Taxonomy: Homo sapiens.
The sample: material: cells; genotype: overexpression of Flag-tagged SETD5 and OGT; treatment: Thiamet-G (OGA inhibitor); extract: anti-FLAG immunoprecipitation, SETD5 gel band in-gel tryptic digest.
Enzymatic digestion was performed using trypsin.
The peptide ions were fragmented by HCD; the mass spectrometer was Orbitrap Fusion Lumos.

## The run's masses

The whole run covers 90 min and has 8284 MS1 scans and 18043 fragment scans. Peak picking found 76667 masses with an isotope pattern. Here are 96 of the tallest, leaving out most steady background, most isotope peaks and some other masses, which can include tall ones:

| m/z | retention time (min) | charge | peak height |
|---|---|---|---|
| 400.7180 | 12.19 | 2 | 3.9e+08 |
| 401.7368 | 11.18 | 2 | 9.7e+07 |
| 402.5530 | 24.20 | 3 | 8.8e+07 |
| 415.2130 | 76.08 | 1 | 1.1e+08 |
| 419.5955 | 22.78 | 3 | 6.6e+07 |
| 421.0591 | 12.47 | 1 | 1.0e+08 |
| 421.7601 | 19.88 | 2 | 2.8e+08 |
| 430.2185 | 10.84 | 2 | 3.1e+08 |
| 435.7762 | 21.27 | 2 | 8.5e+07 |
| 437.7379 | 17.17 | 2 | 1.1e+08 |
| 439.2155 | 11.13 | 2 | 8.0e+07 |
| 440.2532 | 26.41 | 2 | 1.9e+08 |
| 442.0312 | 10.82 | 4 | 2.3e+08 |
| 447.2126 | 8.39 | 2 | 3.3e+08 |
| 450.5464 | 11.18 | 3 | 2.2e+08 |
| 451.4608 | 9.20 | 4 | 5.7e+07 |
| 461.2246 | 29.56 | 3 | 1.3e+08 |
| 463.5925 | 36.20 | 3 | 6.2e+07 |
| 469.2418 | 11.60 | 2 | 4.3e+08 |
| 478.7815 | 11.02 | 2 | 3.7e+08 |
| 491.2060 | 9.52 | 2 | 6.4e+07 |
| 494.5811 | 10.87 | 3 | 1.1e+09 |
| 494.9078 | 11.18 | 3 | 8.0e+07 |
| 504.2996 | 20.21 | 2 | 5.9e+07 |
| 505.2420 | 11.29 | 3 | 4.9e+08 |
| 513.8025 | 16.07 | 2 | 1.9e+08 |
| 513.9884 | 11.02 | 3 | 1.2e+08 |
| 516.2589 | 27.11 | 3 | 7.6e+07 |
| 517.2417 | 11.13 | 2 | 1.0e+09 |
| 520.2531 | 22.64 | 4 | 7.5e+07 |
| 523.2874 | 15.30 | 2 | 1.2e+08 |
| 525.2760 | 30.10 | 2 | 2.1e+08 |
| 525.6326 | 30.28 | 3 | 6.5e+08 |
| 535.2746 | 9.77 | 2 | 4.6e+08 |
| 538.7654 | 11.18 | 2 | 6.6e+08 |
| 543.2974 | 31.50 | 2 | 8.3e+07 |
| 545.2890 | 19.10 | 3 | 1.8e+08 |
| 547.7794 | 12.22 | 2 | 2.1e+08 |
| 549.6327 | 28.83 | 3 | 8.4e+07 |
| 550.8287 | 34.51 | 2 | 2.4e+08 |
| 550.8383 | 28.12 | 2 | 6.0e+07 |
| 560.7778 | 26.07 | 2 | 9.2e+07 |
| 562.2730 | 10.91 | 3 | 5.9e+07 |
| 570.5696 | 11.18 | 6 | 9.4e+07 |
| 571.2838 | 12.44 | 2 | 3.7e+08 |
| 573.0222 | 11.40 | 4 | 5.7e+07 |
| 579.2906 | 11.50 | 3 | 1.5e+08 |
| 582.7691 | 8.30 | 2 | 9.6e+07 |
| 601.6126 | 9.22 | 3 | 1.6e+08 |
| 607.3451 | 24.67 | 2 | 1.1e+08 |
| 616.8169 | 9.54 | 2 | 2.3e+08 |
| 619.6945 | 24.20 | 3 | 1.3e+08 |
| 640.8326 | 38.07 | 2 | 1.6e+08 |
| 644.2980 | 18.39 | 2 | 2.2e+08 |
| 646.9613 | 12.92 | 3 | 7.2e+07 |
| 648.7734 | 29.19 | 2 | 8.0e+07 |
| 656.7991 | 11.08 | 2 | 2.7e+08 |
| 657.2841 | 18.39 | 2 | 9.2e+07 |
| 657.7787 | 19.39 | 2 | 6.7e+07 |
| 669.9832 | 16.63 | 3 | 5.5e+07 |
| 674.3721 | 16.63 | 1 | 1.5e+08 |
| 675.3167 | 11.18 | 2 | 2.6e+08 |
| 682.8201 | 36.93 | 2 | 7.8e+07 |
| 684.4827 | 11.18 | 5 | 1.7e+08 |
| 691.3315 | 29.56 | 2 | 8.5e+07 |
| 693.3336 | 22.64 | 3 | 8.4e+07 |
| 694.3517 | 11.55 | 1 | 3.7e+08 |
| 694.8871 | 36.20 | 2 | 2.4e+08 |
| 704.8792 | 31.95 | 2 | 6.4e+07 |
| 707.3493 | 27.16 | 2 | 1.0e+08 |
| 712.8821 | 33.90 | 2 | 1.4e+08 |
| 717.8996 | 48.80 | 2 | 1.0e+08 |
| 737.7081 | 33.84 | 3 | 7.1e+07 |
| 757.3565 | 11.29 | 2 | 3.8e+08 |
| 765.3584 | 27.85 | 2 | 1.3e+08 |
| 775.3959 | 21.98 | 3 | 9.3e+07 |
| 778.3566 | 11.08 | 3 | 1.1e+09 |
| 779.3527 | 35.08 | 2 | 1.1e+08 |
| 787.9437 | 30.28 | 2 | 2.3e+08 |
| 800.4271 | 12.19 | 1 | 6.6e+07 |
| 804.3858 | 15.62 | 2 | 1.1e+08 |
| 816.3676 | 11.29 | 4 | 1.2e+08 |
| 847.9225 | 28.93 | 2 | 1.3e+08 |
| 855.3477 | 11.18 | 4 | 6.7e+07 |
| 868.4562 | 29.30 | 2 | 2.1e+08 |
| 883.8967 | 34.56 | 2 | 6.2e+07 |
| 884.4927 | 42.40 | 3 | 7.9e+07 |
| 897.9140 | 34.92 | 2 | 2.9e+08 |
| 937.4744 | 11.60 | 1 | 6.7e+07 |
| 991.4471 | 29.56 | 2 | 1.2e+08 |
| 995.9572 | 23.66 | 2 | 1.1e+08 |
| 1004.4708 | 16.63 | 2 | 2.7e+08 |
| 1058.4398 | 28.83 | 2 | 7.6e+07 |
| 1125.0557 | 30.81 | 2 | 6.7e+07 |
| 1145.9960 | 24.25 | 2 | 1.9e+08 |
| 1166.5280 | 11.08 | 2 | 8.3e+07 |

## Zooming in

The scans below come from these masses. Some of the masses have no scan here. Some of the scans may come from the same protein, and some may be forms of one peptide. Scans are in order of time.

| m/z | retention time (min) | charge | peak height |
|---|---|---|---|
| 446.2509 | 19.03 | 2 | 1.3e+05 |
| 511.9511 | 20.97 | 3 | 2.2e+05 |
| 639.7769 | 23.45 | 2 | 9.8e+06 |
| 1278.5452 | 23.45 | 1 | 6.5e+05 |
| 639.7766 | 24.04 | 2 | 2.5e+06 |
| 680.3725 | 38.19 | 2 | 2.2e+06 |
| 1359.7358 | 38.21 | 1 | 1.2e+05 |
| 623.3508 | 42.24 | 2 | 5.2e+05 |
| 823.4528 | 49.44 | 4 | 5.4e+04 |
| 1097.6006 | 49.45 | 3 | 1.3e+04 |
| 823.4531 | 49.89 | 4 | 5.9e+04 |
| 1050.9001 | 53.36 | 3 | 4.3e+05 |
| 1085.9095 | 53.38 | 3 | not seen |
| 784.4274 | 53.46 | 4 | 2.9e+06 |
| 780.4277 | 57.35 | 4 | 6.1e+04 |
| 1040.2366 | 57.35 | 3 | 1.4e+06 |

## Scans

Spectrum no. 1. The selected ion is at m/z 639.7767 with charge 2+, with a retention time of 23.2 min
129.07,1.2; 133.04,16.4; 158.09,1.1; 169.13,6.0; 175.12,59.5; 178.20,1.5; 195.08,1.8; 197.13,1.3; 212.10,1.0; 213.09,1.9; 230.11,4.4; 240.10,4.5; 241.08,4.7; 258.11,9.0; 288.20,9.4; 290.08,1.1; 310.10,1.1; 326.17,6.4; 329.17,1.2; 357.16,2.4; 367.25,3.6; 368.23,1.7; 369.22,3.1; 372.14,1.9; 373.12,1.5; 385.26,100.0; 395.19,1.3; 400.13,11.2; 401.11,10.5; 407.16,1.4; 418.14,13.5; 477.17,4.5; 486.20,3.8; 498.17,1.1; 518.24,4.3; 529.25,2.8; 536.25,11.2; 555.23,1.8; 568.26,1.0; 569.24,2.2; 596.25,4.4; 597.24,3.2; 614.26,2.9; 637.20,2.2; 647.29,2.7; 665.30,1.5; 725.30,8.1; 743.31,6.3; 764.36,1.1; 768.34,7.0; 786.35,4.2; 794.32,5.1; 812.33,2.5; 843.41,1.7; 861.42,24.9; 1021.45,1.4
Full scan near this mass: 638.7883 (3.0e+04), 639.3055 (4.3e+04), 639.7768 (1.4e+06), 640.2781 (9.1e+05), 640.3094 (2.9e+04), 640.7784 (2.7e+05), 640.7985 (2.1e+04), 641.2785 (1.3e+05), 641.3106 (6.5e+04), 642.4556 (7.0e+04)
Possible sequences:
1. QEC(+57.02)PVEC(+47.98)PLR [0.90]
From: Histone-lysine N-methyltransferase SETD5 (SETD5, Q9C0A6)
Peaks accounted for:
175.12	y1
288.20	y2
385.26	y3
536.25	y4
665.30	y5
764.36	y6
861.42	y7
1021.45	y8
258.11	b2
418.14	b3
614.26	b5
743.31	b6
158.09	y1-17
367.25	y3-18
368.23	y3-17
518.24	y4-18
647.29	y5-18
843.41	y7-18
240.10	b2-18
241.08	b2-17
400.13	b3-18
401.11	b3-17
498.17	b4-17
596.25	b5-18
597.24	b5-17
725.30	b6-18
230.11	a2
169.13	int PV-28
197.13	int PV
290.08	int EC(+57.02)
326.17	int PVE
357.16	int C(+57.02)PV
477.17	int PVEC(+47.98)
486.20	int EC(+57.02)PV
133.04	immonium C(cam)

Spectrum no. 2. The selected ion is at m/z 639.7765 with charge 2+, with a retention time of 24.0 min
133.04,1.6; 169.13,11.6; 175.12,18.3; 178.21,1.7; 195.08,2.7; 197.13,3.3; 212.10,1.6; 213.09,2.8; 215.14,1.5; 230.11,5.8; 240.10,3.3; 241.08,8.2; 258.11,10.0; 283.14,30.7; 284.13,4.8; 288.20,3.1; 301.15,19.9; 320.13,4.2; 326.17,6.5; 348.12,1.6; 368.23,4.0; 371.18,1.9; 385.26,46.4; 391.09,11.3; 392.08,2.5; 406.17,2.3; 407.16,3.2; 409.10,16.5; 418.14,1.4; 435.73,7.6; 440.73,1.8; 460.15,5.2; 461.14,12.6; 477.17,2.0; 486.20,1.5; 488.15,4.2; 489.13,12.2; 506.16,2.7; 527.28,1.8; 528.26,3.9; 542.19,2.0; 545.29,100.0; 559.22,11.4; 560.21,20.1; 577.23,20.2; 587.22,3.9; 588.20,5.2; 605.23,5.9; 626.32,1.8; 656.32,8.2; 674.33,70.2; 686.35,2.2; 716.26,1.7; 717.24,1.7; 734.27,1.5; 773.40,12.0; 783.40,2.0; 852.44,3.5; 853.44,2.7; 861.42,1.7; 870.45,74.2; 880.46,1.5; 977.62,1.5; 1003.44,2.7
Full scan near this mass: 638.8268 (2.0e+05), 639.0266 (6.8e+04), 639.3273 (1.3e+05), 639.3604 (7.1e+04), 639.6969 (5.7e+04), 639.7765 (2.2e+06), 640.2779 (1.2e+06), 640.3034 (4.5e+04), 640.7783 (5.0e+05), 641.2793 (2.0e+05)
The same precursor as scan 1. A modification may sit on another residue here, which would move the fragments between the two sites. Recurring here: that scan's b2, y1, y2 and y3.
Possible sequences:
1. QEC(+47.98)PVEC(+57.02)PLR [0.90]
From: Histone-lysine N-methyltransferase SETD5 (SETD5, Q9C0A6)
Peaks accounted for:
175.12	y1
288.20	y2
385.26	y3
545.29	y4
674.33	y5
773.40	y6
870.45	y7
435.73	y7^2
258.11	b2
409.10	b3
506.16	b4
605.23	b5
734.27	b6
368.23	y3-17
527.28	y4-18
528.26	y4-17
656.32	y5-18
852.44	y7-18
1003.44	y8-18
240.10	b2-18
241.08	b2-17
391.09	b3-18
392.08	b3-17
488.15	b4-18
489.13	b4-17
587.22	b5-18
588.20	b5-17
716.26	b6-18
717.24	b6-17
230.11	a2
577.23	a5
169.13	int PV-28
197.13	int PV
326.17	int PVE
348.12	int C(+47.98)PV
371.18	int C(+57.02)PL
477.17	int EC(+47.98)PV
486.20	int PVEC(+57.02)
133.04	immonium C(cam)

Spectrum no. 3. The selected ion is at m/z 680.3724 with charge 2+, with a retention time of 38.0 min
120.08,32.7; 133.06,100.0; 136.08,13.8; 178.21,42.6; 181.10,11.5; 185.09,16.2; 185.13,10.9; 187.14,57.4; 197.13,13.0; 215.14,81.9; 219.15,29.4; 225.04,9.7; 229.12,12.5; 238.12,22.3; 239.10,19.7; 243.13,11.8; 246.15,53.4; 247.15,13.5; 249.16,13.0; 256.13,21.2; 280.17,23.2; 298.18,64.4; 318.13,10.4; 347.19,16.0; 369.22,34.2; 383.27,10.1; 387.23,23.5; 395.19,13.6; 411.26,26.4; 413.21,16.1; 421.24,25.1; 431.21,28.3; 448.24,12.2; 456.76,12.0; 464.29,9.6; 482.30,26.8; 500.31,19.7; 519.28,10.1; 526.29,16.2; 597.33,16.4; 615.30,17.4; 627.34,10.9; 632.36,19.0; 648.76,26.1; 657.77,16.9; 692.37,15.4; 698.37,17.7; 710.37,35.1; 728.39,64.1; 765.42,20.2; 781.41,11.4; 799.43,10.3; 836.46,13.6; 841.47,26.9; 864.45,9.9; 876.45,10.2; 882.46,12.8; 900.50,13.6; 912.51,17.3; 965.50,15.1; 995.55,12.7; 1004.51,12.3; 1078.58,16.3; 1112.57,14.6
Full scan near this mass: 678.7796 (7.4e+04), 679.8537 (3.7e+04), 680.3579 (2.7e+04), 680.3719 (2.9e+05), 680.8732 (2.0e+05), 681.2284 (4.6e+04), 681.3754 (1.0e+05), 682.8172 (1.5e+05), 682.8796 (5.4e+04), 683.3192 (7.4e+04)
Possible sequences:
1. ITTDPTVLATTLN [0.99]
From: Histone-lysine N-methyltransferase SETD5 (SETD5, Q9C0A6)
Peaks accounted for:
133.06	y1
246.15	y2
347.19	y3
448.24	y4
519.28	y5
632.36	y6
215.14	b2
431.21	b4
728.39	b7
841.47	b8
912.51	b9
229.12	y2-17
197.13	b2-18
298.18	b3-18
413.21	b4-18
710.37	b7-18
995.55	b10-18
187.14	a2
185.13	int LA
318.13	int TTD
387.23	int LATT
411.26	int PTVL
482.30	int PTVLA

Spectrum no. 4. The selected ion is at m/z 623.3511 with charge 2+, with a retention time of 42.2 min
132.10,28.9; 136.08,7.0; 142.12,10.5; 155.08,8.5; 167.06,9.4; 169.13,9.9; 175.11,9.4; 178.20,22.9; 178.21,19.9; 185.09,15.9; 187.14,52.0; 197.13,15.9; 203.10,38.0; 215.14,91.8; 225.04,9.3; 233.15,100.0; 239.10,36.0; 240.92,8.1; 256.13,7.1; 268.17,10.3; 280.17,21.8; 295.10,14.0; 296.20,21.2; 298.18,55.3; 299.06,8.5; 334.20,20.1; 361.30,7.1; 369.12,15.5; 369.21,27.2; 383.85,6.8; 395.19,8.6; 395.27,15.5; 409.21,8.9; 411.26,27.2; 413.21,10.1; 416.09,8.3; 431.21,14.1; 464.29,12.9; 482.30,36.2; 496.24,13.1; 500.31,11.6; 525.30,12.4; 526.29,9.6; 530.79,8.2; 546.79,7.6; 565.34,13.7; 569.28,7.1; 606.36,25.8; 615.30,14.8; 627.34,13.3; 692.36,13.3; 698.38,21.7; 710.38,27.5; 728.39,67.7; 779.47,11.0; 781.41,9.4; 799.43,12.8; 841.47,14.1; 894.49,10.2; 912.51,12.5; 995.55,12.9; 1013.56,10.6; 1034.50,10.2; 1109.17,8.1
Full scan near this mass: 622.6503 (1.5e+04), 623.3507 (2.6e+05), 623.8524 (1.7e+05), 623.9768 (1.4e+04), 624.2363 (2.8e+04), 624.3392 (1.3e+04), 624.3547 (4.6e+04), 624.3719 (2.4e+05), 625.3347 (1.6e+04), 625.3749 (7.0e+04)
Compared with scan 3, this peptide measures about 114.04 Da lighter. The peaks in common include that scan's b2, b4, b7, b8 and b9. Moved by the same mass: scan 3's y2 to 132.10 (y1 here), y3 to 233.15 (y2 here), y4 to 334.20 (y3 here).
Possible sequences:
1. ITTDPTVLATTL [0.99]
From: Histone-lysine N-methyltransferase SETD5 (SETD5, Q9C0A6)
Peaks accounted for:
132.10	y1
233.15	y2
334.20	y3
215.14	b2
431.21	b4
728.39	b7
841.47	b8
912.51	b9
1013.56	b10
500.31	y5-18
197.13	b2-18
298.18	b3-18
413.21	b4-18
710.38	b7-18
894.49	b9-18
995.55	b10-18
187.14	a2
175.11	int TT-28
185.09	int TT-18
203.10	int TT
411.26	int PTVL
482.30	int PTVLA

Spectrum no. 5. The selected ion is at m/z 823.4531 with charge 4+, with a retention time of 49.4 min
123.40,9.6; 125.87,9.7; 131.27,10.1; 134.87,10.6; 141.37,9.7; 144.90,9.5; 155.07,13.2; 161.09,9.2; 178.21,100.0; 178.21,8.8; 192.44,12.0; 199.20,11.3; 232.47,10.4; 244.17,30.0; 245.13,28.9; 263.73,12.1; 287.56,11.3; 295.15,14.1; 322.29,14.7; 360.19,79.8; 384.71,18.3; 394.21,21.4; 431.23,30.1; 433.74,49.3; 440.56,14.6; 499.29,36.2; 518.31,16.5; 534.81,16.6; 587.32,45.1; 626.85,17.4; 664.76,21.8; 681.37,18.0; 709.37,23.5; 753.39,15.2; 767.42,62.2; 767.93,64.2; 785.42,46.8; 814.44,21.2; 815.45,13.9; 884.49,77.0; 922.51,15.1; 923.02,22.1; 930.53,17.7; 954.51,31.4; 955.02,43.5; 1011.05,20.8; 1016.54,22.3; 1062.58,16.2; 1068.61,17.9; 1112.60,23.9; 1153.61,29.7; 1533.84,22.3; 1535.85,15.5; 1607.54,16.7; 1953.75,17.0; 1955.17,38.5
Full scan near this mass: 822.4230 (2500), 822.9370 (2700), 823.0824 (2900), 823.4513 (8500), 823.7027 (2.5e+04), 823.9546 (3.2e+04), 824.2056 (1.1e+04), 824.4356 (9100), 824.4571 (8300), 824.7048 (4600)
Possible sequences:
1. RITTDPTVLATTLNM(+15.99)LPGLIHSPLIC(+57.02)TTPK [0.90]
From: Histone-lysine N-methyltransferase SETD5 (SETD5, Q9C0A6)
Peaks accounted for:
244.17	y2
360.19	y6^2
1016.54	y9
1153.61	y10
1533.84	y14
767.42	y14^2
954.51	y17^2
1011.05	y18^2
587.32	b5
785.42	b7
884.49	b8
499.29	b9^2
1068.61	b10
534.81	b10^2
815.45	y15-17^2
922.51	y17-64^2
433.74	b8-18^2
626.85	b12-18^2
518.31	int PGLIH
955.02	y17^2 13C

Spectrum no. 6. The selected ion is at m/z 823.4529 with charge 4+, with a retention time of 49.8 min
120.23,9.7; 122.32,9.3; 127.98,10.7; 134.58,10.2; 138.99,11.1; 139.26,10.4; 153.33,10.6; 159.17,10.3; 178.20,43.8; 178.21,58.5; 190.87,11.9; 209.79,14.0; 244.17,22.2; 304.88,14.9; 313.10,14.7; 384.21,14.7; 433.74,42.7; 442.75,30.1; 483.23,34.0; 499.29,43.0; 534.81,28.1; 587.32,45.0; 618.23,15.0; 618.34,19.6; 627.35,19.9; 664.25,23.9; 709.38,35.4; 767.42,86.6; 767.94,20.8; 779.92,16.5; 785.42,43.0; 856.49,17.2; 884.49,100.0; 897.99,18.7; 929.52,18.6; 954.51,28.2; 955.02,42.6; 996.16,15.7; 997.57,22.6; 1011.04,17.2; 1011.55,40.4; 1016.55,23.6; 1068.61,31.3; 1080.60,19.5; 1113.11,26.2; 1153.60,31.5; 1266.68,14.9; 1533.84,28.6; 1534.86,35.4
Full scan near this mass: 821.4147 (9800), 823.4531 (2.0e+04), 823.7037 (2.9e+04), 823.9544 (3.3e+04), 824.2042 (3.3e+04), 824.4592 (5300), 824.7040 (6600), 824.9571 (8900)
Same precursor as scan 5 and at about the same time. The peaks in common include that scan's b10^2, y2, y9, y10, y14, y14^2, y17^2 and y18^2.
Possible sequences:
1. RITTDPTVLATTLNM(+15.99)LPGLIHSPLIC(+57.02)TTPK [0.90]
From: Histone-lysine N-methyltransferase SETD5 (SETD5, Q9C0A6)
Peaks accounted for:
244.17	y2
929.52	y8
1016.55	y9
1153.60	y10
1266.68	y11
1533.84	y14
767.42	y14^2
954.51	y17^2
1011.04	y18^2
587.32	b5
785.42	b7
884.49	b8
442.75	b8^2
997.57	b9
499.29	b9^2
1068.61	b10
534.81	b10^2
384.21	b7-18^2
433.74	b8-18^2
627.35	b12-17^2
955.02	y17^2 13C
1011.55	y18^2 13C

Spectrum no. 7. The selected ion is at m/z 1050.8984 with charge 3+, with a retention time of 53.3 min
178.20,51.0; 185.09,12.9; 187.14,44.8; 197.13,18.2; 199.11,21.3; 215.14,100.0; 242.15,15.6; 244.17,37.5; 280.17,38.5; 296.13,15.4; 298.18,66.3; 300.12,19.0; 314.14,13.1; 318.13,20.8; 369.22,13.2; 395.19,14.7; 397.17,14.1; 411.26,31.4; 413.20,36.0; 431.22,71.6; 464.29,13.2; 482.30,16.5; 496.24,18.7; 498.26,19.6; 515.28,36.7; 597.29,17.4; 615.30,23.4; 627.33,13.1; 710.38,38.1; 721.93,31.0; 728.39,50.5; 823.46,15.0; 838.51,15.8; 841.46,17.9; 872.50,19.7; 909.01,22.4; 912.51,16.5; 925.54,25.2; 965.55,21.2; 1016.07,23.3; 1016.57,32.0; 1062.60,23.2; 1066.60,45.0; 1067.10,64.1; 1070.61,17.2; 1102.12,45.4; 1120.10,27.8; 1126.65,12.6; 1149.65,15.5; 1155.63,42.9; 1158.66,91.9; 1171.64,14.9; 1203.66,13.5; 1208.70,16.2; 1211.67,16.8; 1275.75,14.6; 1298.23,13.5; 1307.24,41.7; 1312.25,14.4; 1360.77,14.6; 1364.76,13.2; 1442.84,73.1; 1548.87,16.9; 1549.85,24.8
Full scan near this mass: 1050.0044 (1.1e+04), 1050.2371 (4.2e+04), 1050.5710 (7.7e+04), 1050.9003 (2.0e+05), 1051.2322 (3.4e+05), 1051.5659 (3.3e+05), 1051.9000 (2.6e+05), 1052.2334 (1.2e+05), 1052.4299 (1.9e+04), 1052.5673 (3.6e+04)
Possible sequences:
1. ITTDPTVLATTLNM(+15.99)LP(+15.99)GLIHSPLIC(+57.02)TTPK [0.25]
2. ITTDPTVLATTLNM(+15.99)LPGLIH(+15.99)SPLIC(+57.02)TTPK [0.10]
From: Histone-lysine N-methyltransferase SETD5 (SETD5, Q9C0A6), if the peptide is right
Peaks accounted for under the best match:
244.17	y2
1549.85	y14
1120.10	y20^2
215.14	b2
431.22	b4
728.39	b7
841.46	b8
912.51	b9
1203.66	y22-17^2
197.13	b2-18
298.18	b3-18
413.20	b4-18
710.38	b7-18
823.46	b8-18
187.14	a2
296.13	int TDP-18
300.12	int TTD-18
314.14	int TDP
318.13	int TTD
411.26	int PTVL
482.30	int PTVLA

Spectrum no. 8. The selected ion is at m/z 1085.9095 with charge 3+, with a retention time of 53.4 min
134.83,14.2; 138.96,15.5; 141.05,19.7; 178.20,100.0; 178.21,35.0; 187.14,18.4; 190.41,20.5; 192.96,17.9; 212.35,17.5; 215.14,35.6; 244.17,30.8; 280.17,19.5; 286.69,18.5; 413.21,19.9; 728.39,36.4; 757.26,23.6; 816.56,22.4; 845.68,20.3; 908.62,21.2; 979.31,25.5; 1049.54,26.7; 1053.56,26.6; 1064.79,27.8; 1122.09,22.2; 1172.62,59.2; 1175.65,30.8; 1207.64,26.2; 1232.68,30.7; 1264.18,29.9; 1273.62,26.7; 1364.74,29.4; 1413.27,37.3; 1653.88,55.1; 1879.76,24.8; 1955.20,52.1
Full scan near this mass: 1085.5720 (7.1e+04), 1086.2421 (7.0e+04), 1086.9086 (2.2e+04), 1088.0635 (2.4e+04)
Possible sequences:
1. ITTDPTVLATTLNMLPGLIHSPLIC(+57.02)TTPKH [0.60]
From: Histone-lysine N-methyltransferase SETD5 (SETD5, Q9C0A6), if the peptide is right
Peaks accounted for:
1122.09	y20^2
1172.62	y21^2
1364.74	y25^2
1413.27	y26^2
215.14	b2
728.39	b7
1049.54	y9-17
1273.62	y11-17
1653.88	y15-17
413.21	b4-18
187.14	a2

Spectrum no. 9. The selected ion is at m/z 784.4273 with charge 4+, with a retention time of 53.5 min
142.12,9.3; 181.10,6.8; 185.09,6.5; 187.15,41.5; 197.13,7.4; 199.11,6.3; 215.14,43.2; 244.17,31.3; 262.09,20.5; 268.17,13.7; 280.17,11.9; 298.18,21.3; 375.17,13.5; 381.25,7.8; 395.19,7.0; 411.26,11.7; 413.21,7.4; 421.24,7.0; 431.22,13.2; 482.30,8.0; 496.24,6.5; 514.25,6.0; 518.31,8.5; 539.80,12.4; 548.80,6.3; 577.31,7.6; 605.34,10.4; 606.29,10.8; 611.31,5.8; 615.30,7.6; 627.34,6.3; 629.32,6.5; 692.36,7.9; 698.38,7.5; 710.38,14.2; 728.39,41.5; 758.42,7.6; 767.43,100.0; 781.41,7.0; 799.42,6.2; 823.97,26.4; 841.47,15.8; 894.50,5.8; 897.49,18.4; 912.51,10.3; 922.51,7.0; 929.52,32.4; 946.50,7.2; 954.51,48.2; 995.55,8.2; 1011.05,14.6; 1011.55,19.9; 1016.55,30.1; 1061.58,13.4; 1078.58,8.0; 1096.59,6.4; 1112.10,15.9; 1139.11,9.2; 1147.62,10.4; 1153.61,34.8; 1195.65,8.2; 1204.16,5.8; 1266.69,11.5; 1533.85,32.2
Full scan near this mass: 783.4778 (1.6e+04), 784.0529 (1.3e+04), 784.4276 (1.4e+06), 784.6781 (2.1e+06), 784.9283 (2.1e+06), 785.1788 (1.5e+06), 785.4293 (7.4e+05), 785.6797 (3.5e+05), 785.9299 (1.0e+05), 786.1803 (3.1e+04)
Against scan 6, the neutral mass is about 156.10 Da lighter. Shared peaks include scan 6's y8, y9, y10, y11, y14, y14^2, y17^2 and y18^2. Moved by the same mass: scan 6's b5 to 431.22 (b4 here), b7 to 629.32 (b6 here), b8 to 728.39 (b7 here), b9 to 841.47 (b8 here), b10 to 912.51 (b9 here).
Possible sequences:
1. ITTDPTVLATTLNM(+15.99)LPGLIHSPLIC(+57.02)TTPK [0.99]
From: Histone-lysine N-methyltransferase SETD5 (SETD5, Q9C0A6)
Peaks accounted for:
244.17	y2
606.29	y5
929.52	y8
1016.55	y9
1153.61	y10
577.31	y10^2
1266.69	y11
1533.85	y14
767.43	y14^2
823.97	y15^2
897.49	y16^2
954.51	y17^2
1011.05	y18^2
1061.58	y19^2
1112.10	y20^2
1147.62	y21^2
1204.16	y22^2
215.14	b2
431.22	b4
629.32	b6
728.39	b7
841.47	b8
912.51	b9
758.42	y14-18^2
922.51	y17-64^2
1139.11	y21-17^2
1195.65	y22-17^2
197.13	b2-18
298.18	b3-18
413.21	b4-18
611.31	b6-18
710.38	b7-18
894.50	b9-18
995.55	b10-18
1096.59	b11-18
187.15	a2
181.10	int PT-18
185.09	int SP
199.11	int PT
262.09	int NM(+15.99)
268.17	int LPG
375.17	int LNM(+15.99)
381.25	int LPGL
411.26	int PTVL
482.30	int PTVLA
518.31	int PGLIH
605.34	int PGLIHS
1011.55	y18^2 13C

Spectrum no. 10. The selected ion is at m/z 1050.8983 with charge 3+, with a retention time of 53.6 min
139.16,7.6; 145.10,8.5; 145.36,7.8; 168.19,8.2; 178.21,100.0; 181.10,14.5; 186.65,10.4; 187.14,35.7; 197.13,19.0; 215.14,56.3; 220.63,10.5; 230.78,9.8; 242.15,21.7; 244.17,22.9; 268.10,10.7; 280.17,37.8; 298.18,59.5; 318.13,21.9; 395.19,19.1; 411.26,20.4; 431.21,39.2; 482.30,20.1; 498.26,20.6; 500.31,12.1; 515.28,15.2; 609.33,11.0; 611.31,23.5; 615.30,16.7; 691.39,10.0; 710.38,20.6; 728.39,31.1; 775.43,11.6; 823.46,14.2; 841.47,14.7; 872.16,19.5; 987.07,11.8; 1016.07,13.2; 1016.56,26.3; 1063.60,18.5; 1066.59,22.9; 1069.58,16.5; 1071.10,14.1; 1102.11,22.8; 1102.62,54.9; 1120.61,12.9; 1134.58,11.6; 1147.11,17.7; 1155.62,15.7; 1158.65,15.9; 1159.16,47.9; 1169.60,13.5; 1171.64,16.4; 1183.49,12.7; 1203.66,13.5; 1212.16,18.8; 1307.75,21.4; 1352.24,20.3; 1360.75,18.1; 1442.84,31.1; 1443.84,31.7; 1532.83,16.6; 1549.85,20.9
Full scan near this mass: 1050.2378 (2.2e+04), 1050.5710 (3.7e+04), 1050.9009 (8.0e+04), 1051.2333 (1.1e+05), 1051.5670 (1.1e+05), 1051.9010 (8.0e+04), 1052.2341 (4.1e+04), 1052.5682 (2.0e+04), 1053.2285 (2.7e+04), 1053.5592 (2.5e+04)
Possible sequences:
1. ITTDPTVLATTLNM(+15.99)LPGLIH(+15.99)SPLIC(+57.02)TTPK [0.35]
From: Histone-lysine N-methyltransferase SETD5 (SETD5, Q9C0A6), if the peptide is right
Peaks accounted for:
244.17	y2
1169.60	y10
1549.85	y14
775.43	y14^2
1069.58	y19^2
1155.62	y21^2
1212.16	y22^2
1360.75	y25^2
215.14	b2
431.21	b4
728.39	b7
841.47	b8
1532.83	y14-17
1147.11	y21-17^2
1203.66	y22-17^2
1352.24	y25-17^2
197.13	b2-18
298.18	b3-18
611.31	b6-18
710.38	b7-18
823.46	b8-18
187.14	a2
318.13	int TTD
411.26	int PTVL
482.30	int PTVLA

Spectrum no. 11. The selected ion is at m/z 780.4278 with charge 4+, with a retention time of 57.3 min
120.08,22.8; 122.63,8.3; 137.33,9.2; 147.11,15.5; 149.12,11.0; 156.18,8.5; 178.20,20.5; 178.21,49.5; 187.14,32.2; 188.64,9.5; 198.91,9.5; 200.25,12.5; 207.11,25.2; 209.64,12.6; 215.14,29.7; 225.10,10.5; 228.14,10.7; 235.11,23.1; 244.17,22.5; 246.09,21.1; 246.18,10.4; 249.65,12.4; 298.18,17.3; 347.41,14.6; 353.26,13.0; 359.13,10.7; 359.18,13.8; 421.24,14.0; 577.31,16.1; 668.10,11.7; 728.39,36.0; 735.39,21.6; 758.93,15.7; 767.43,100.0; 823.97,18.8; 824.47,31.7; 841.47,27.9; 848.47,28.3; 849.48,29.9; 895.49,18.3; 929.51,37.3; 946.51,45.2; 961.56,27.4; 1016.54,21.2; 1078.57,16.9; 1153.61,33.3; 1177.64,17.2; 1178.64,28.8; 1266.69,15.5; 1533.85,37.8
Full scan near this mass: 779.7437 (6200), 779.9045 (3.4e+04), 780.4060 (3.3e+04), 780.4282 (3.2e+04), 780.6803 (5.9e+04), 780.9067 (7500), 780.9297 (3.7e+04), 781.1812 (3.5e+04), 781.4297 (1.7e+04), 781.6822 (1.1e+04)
Compared with scan 9, this peptide measures about 16.00 Da lighter. The peaks in common include scan 9's y8, y9, y10, y10^2, y11, y14, y14^2 and y15^2. Shifted by that mass, divided by the ion's charge: that scan's y17^2 to 946.51.
Possible sequences:
1. ITTDPTVLATTLNMLPGLIHSPLIC(+57.02)TTPK [0.90]
From: Histone-lysine N-methyltransferase SETD5 (SETD5, Q9C0A6)
Peaks accounted for:
147.11	y1
244.17	y2
929.51	y8
1016.54	y9
1153.61	y10
577.31	y10^2
1266.69	y11
1533.85	y14
767.43	y14^2
823.97	y15^2
946.51	y17^2
215.14	b2
728.39	b7
841.47	b8
298.18	b3-18
187.14	a2
225.10	int HS
228.14	int LN
246.09	int NM
359.18	int LNM
824.47	y15^2 13C
Probable co-eluting peptide: SFFSEIISSISDVK [z=2] - b2 235.11, y2 246.18, y7 735.39, y8 848.47, y9 961.56, y11 1177.64

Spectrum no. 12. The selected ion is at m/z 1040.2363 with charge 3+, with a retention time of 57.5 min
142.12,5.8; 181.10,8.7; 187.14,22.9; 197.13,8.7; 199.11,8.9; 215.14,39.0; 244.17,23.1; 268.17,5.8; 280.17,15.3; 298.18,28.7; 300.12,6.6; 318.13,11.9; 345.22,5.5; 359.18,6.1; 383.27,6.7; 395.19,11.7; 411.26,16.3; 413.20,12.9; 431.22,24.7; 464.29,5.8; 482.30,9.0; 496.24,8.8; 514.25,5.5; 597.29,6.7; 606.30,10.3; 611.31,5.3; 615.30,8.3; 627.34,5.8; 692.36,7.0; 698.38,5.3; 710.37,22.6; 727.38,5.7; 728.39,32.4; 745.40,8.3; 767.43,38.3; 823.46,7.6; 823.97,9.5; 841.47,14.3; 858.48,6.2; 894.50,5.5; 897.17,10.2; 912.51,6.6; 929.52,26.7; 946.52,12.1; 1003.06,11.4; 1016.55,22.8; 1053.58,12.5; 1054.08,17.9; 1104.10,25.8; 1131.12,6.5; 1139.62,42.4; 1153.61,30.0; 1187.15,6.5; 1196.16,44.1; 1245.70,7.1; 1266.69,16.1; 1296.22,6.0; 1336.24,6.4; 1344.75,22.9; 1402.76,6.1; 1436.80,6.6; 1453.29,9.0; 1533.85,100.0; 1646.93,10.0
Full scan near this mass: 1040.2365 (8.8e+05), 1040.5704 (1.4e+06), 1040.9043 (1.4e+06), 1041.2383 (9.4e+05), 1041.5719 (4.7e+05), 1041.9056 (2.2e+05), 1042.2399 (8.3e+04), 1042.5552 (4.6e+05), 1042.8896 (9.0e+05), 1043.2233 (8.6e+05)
The same neutral mass as scan 11, in a different charge state and at about the same time. Recurring here: scan 11's y8, y9, y10, y11, y14, y14^2, y15^2 and y17^2.
Possible sequences:
1. ITTDPTVLATTLNMLPGLIHSPLIC(+57.02)TTPK [0.99]
From: Histone-lysine N-methyltransferase SETD5 (SETD5, Q9C0A6)
Peaks accounted for:
244.17	y2
345.22	y3
606.30	y5
929.52	y8
1016.55	y9
1153.61	y10
1266.69	y11
1436.80	y13
1533.85	y14
767.43	y14^2
1646.93	y15
823.97	y15^2
946.52	y17^2
1003.06	y18^2
1053.58	y19^2
1104.10	y20^2
1139.62	y21^2
1196.16	y22^2
1245.70	y23^2
1296.22	y24^2
1344.75	y25^2
215.14	b2
431.22	b4
728.39	b7
841.47	b8
912.51	b9
1131.12	y21-17^2
1187.15	y22-18^2
1336.24	y25-17^2
197.13	b2-18
298.18	b3-18
413.20	b4-18
611.31	b6-18
710.37	b7-18
823.46	b8-18
894.50	b9-18
187.14	a2
181.10	int PT-18
199.11	int PT
268.17	int LPG
300.12	int TTD-18
318.13	int TTD
359.18	int LNM
411.26	int PTVL
482.30	int PTVLA
1054.08	y19^2 13C

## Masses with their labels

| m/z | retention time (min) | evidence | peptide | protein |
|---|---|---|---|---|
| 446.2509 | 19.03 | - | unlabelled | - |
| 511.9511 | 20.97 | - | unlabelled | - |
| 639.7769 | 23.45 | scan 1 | QEC(+57.02)PVEC(+47.98)PLR | SETD5 |
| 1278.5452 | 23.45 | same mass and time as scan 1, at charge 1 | QEC(+57.02)PVEC(+47.98)PLR | SETD5 |
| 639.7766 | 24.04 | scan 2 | QEC(+47.98)PVEC(+57.02)PLR | SETD5 |
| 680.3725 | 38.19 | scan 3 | ITTDPTVLATTLN | SETD5 |
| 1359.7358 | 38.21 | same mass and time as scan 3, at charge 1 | ITTDPTVLATTLN | SETD5 |
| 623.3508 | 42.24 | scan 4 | ITTDPTVLATTL | SETD5 |
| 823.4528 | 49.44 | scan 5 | RITTDPTVLATTLNM(+15.99)LPGLIHSPLIC(+57.02)TTPK | SETD5 |
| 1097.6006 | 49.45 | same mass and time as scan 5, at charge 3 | RITTDPTVLATTLNM(+15.99)LPGLIHSPLIC(+57.02)TTPK | SETD5 |
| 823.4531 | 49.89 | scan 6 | RITTDPTVLATTLNM(+15.99)LPGLIHSPLIC(+57.02)TTPK | SETD5 |
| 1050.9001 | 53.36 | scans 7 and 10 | ITTDPTVLATTLNM(+15.99)LPGLIH(+15.99)SPLIC(+57.02)TTPK (only a guess) | SETD5, if the peptide is right |
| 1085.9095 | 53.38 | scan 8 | ITTDPTVLATTLNMLPGLIHSPLIC(+57.02)TTPKH (uncertain) | SETD5, if the peptide is right |
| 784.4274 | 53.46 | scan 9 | ITTDPTVLATTLNM(+15.99)LPGLIHSPLIC(+57.02)TTPK | SETD5 |
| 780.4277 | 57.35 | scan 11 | ITTDPTVLATTLNMLPGLIHSPLIC(+57.02)TTPK | SETD5 |
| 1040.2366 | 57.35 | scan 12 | ITTDPTVLATTLNMLPGLIHSPLIC(+57.02)TTPK | SETD5 |

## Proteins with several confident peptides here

- Scans 1, 2, 3, 4, 5, 6, 9, 11 and 12: 5 peptides of Histone-lysine N-methyltransferase SETD5 (SETD5, Q9C0A6). These scans cover residues 715-753 of its 1442 residues. Scans 7, 8 and 10 may belong here too.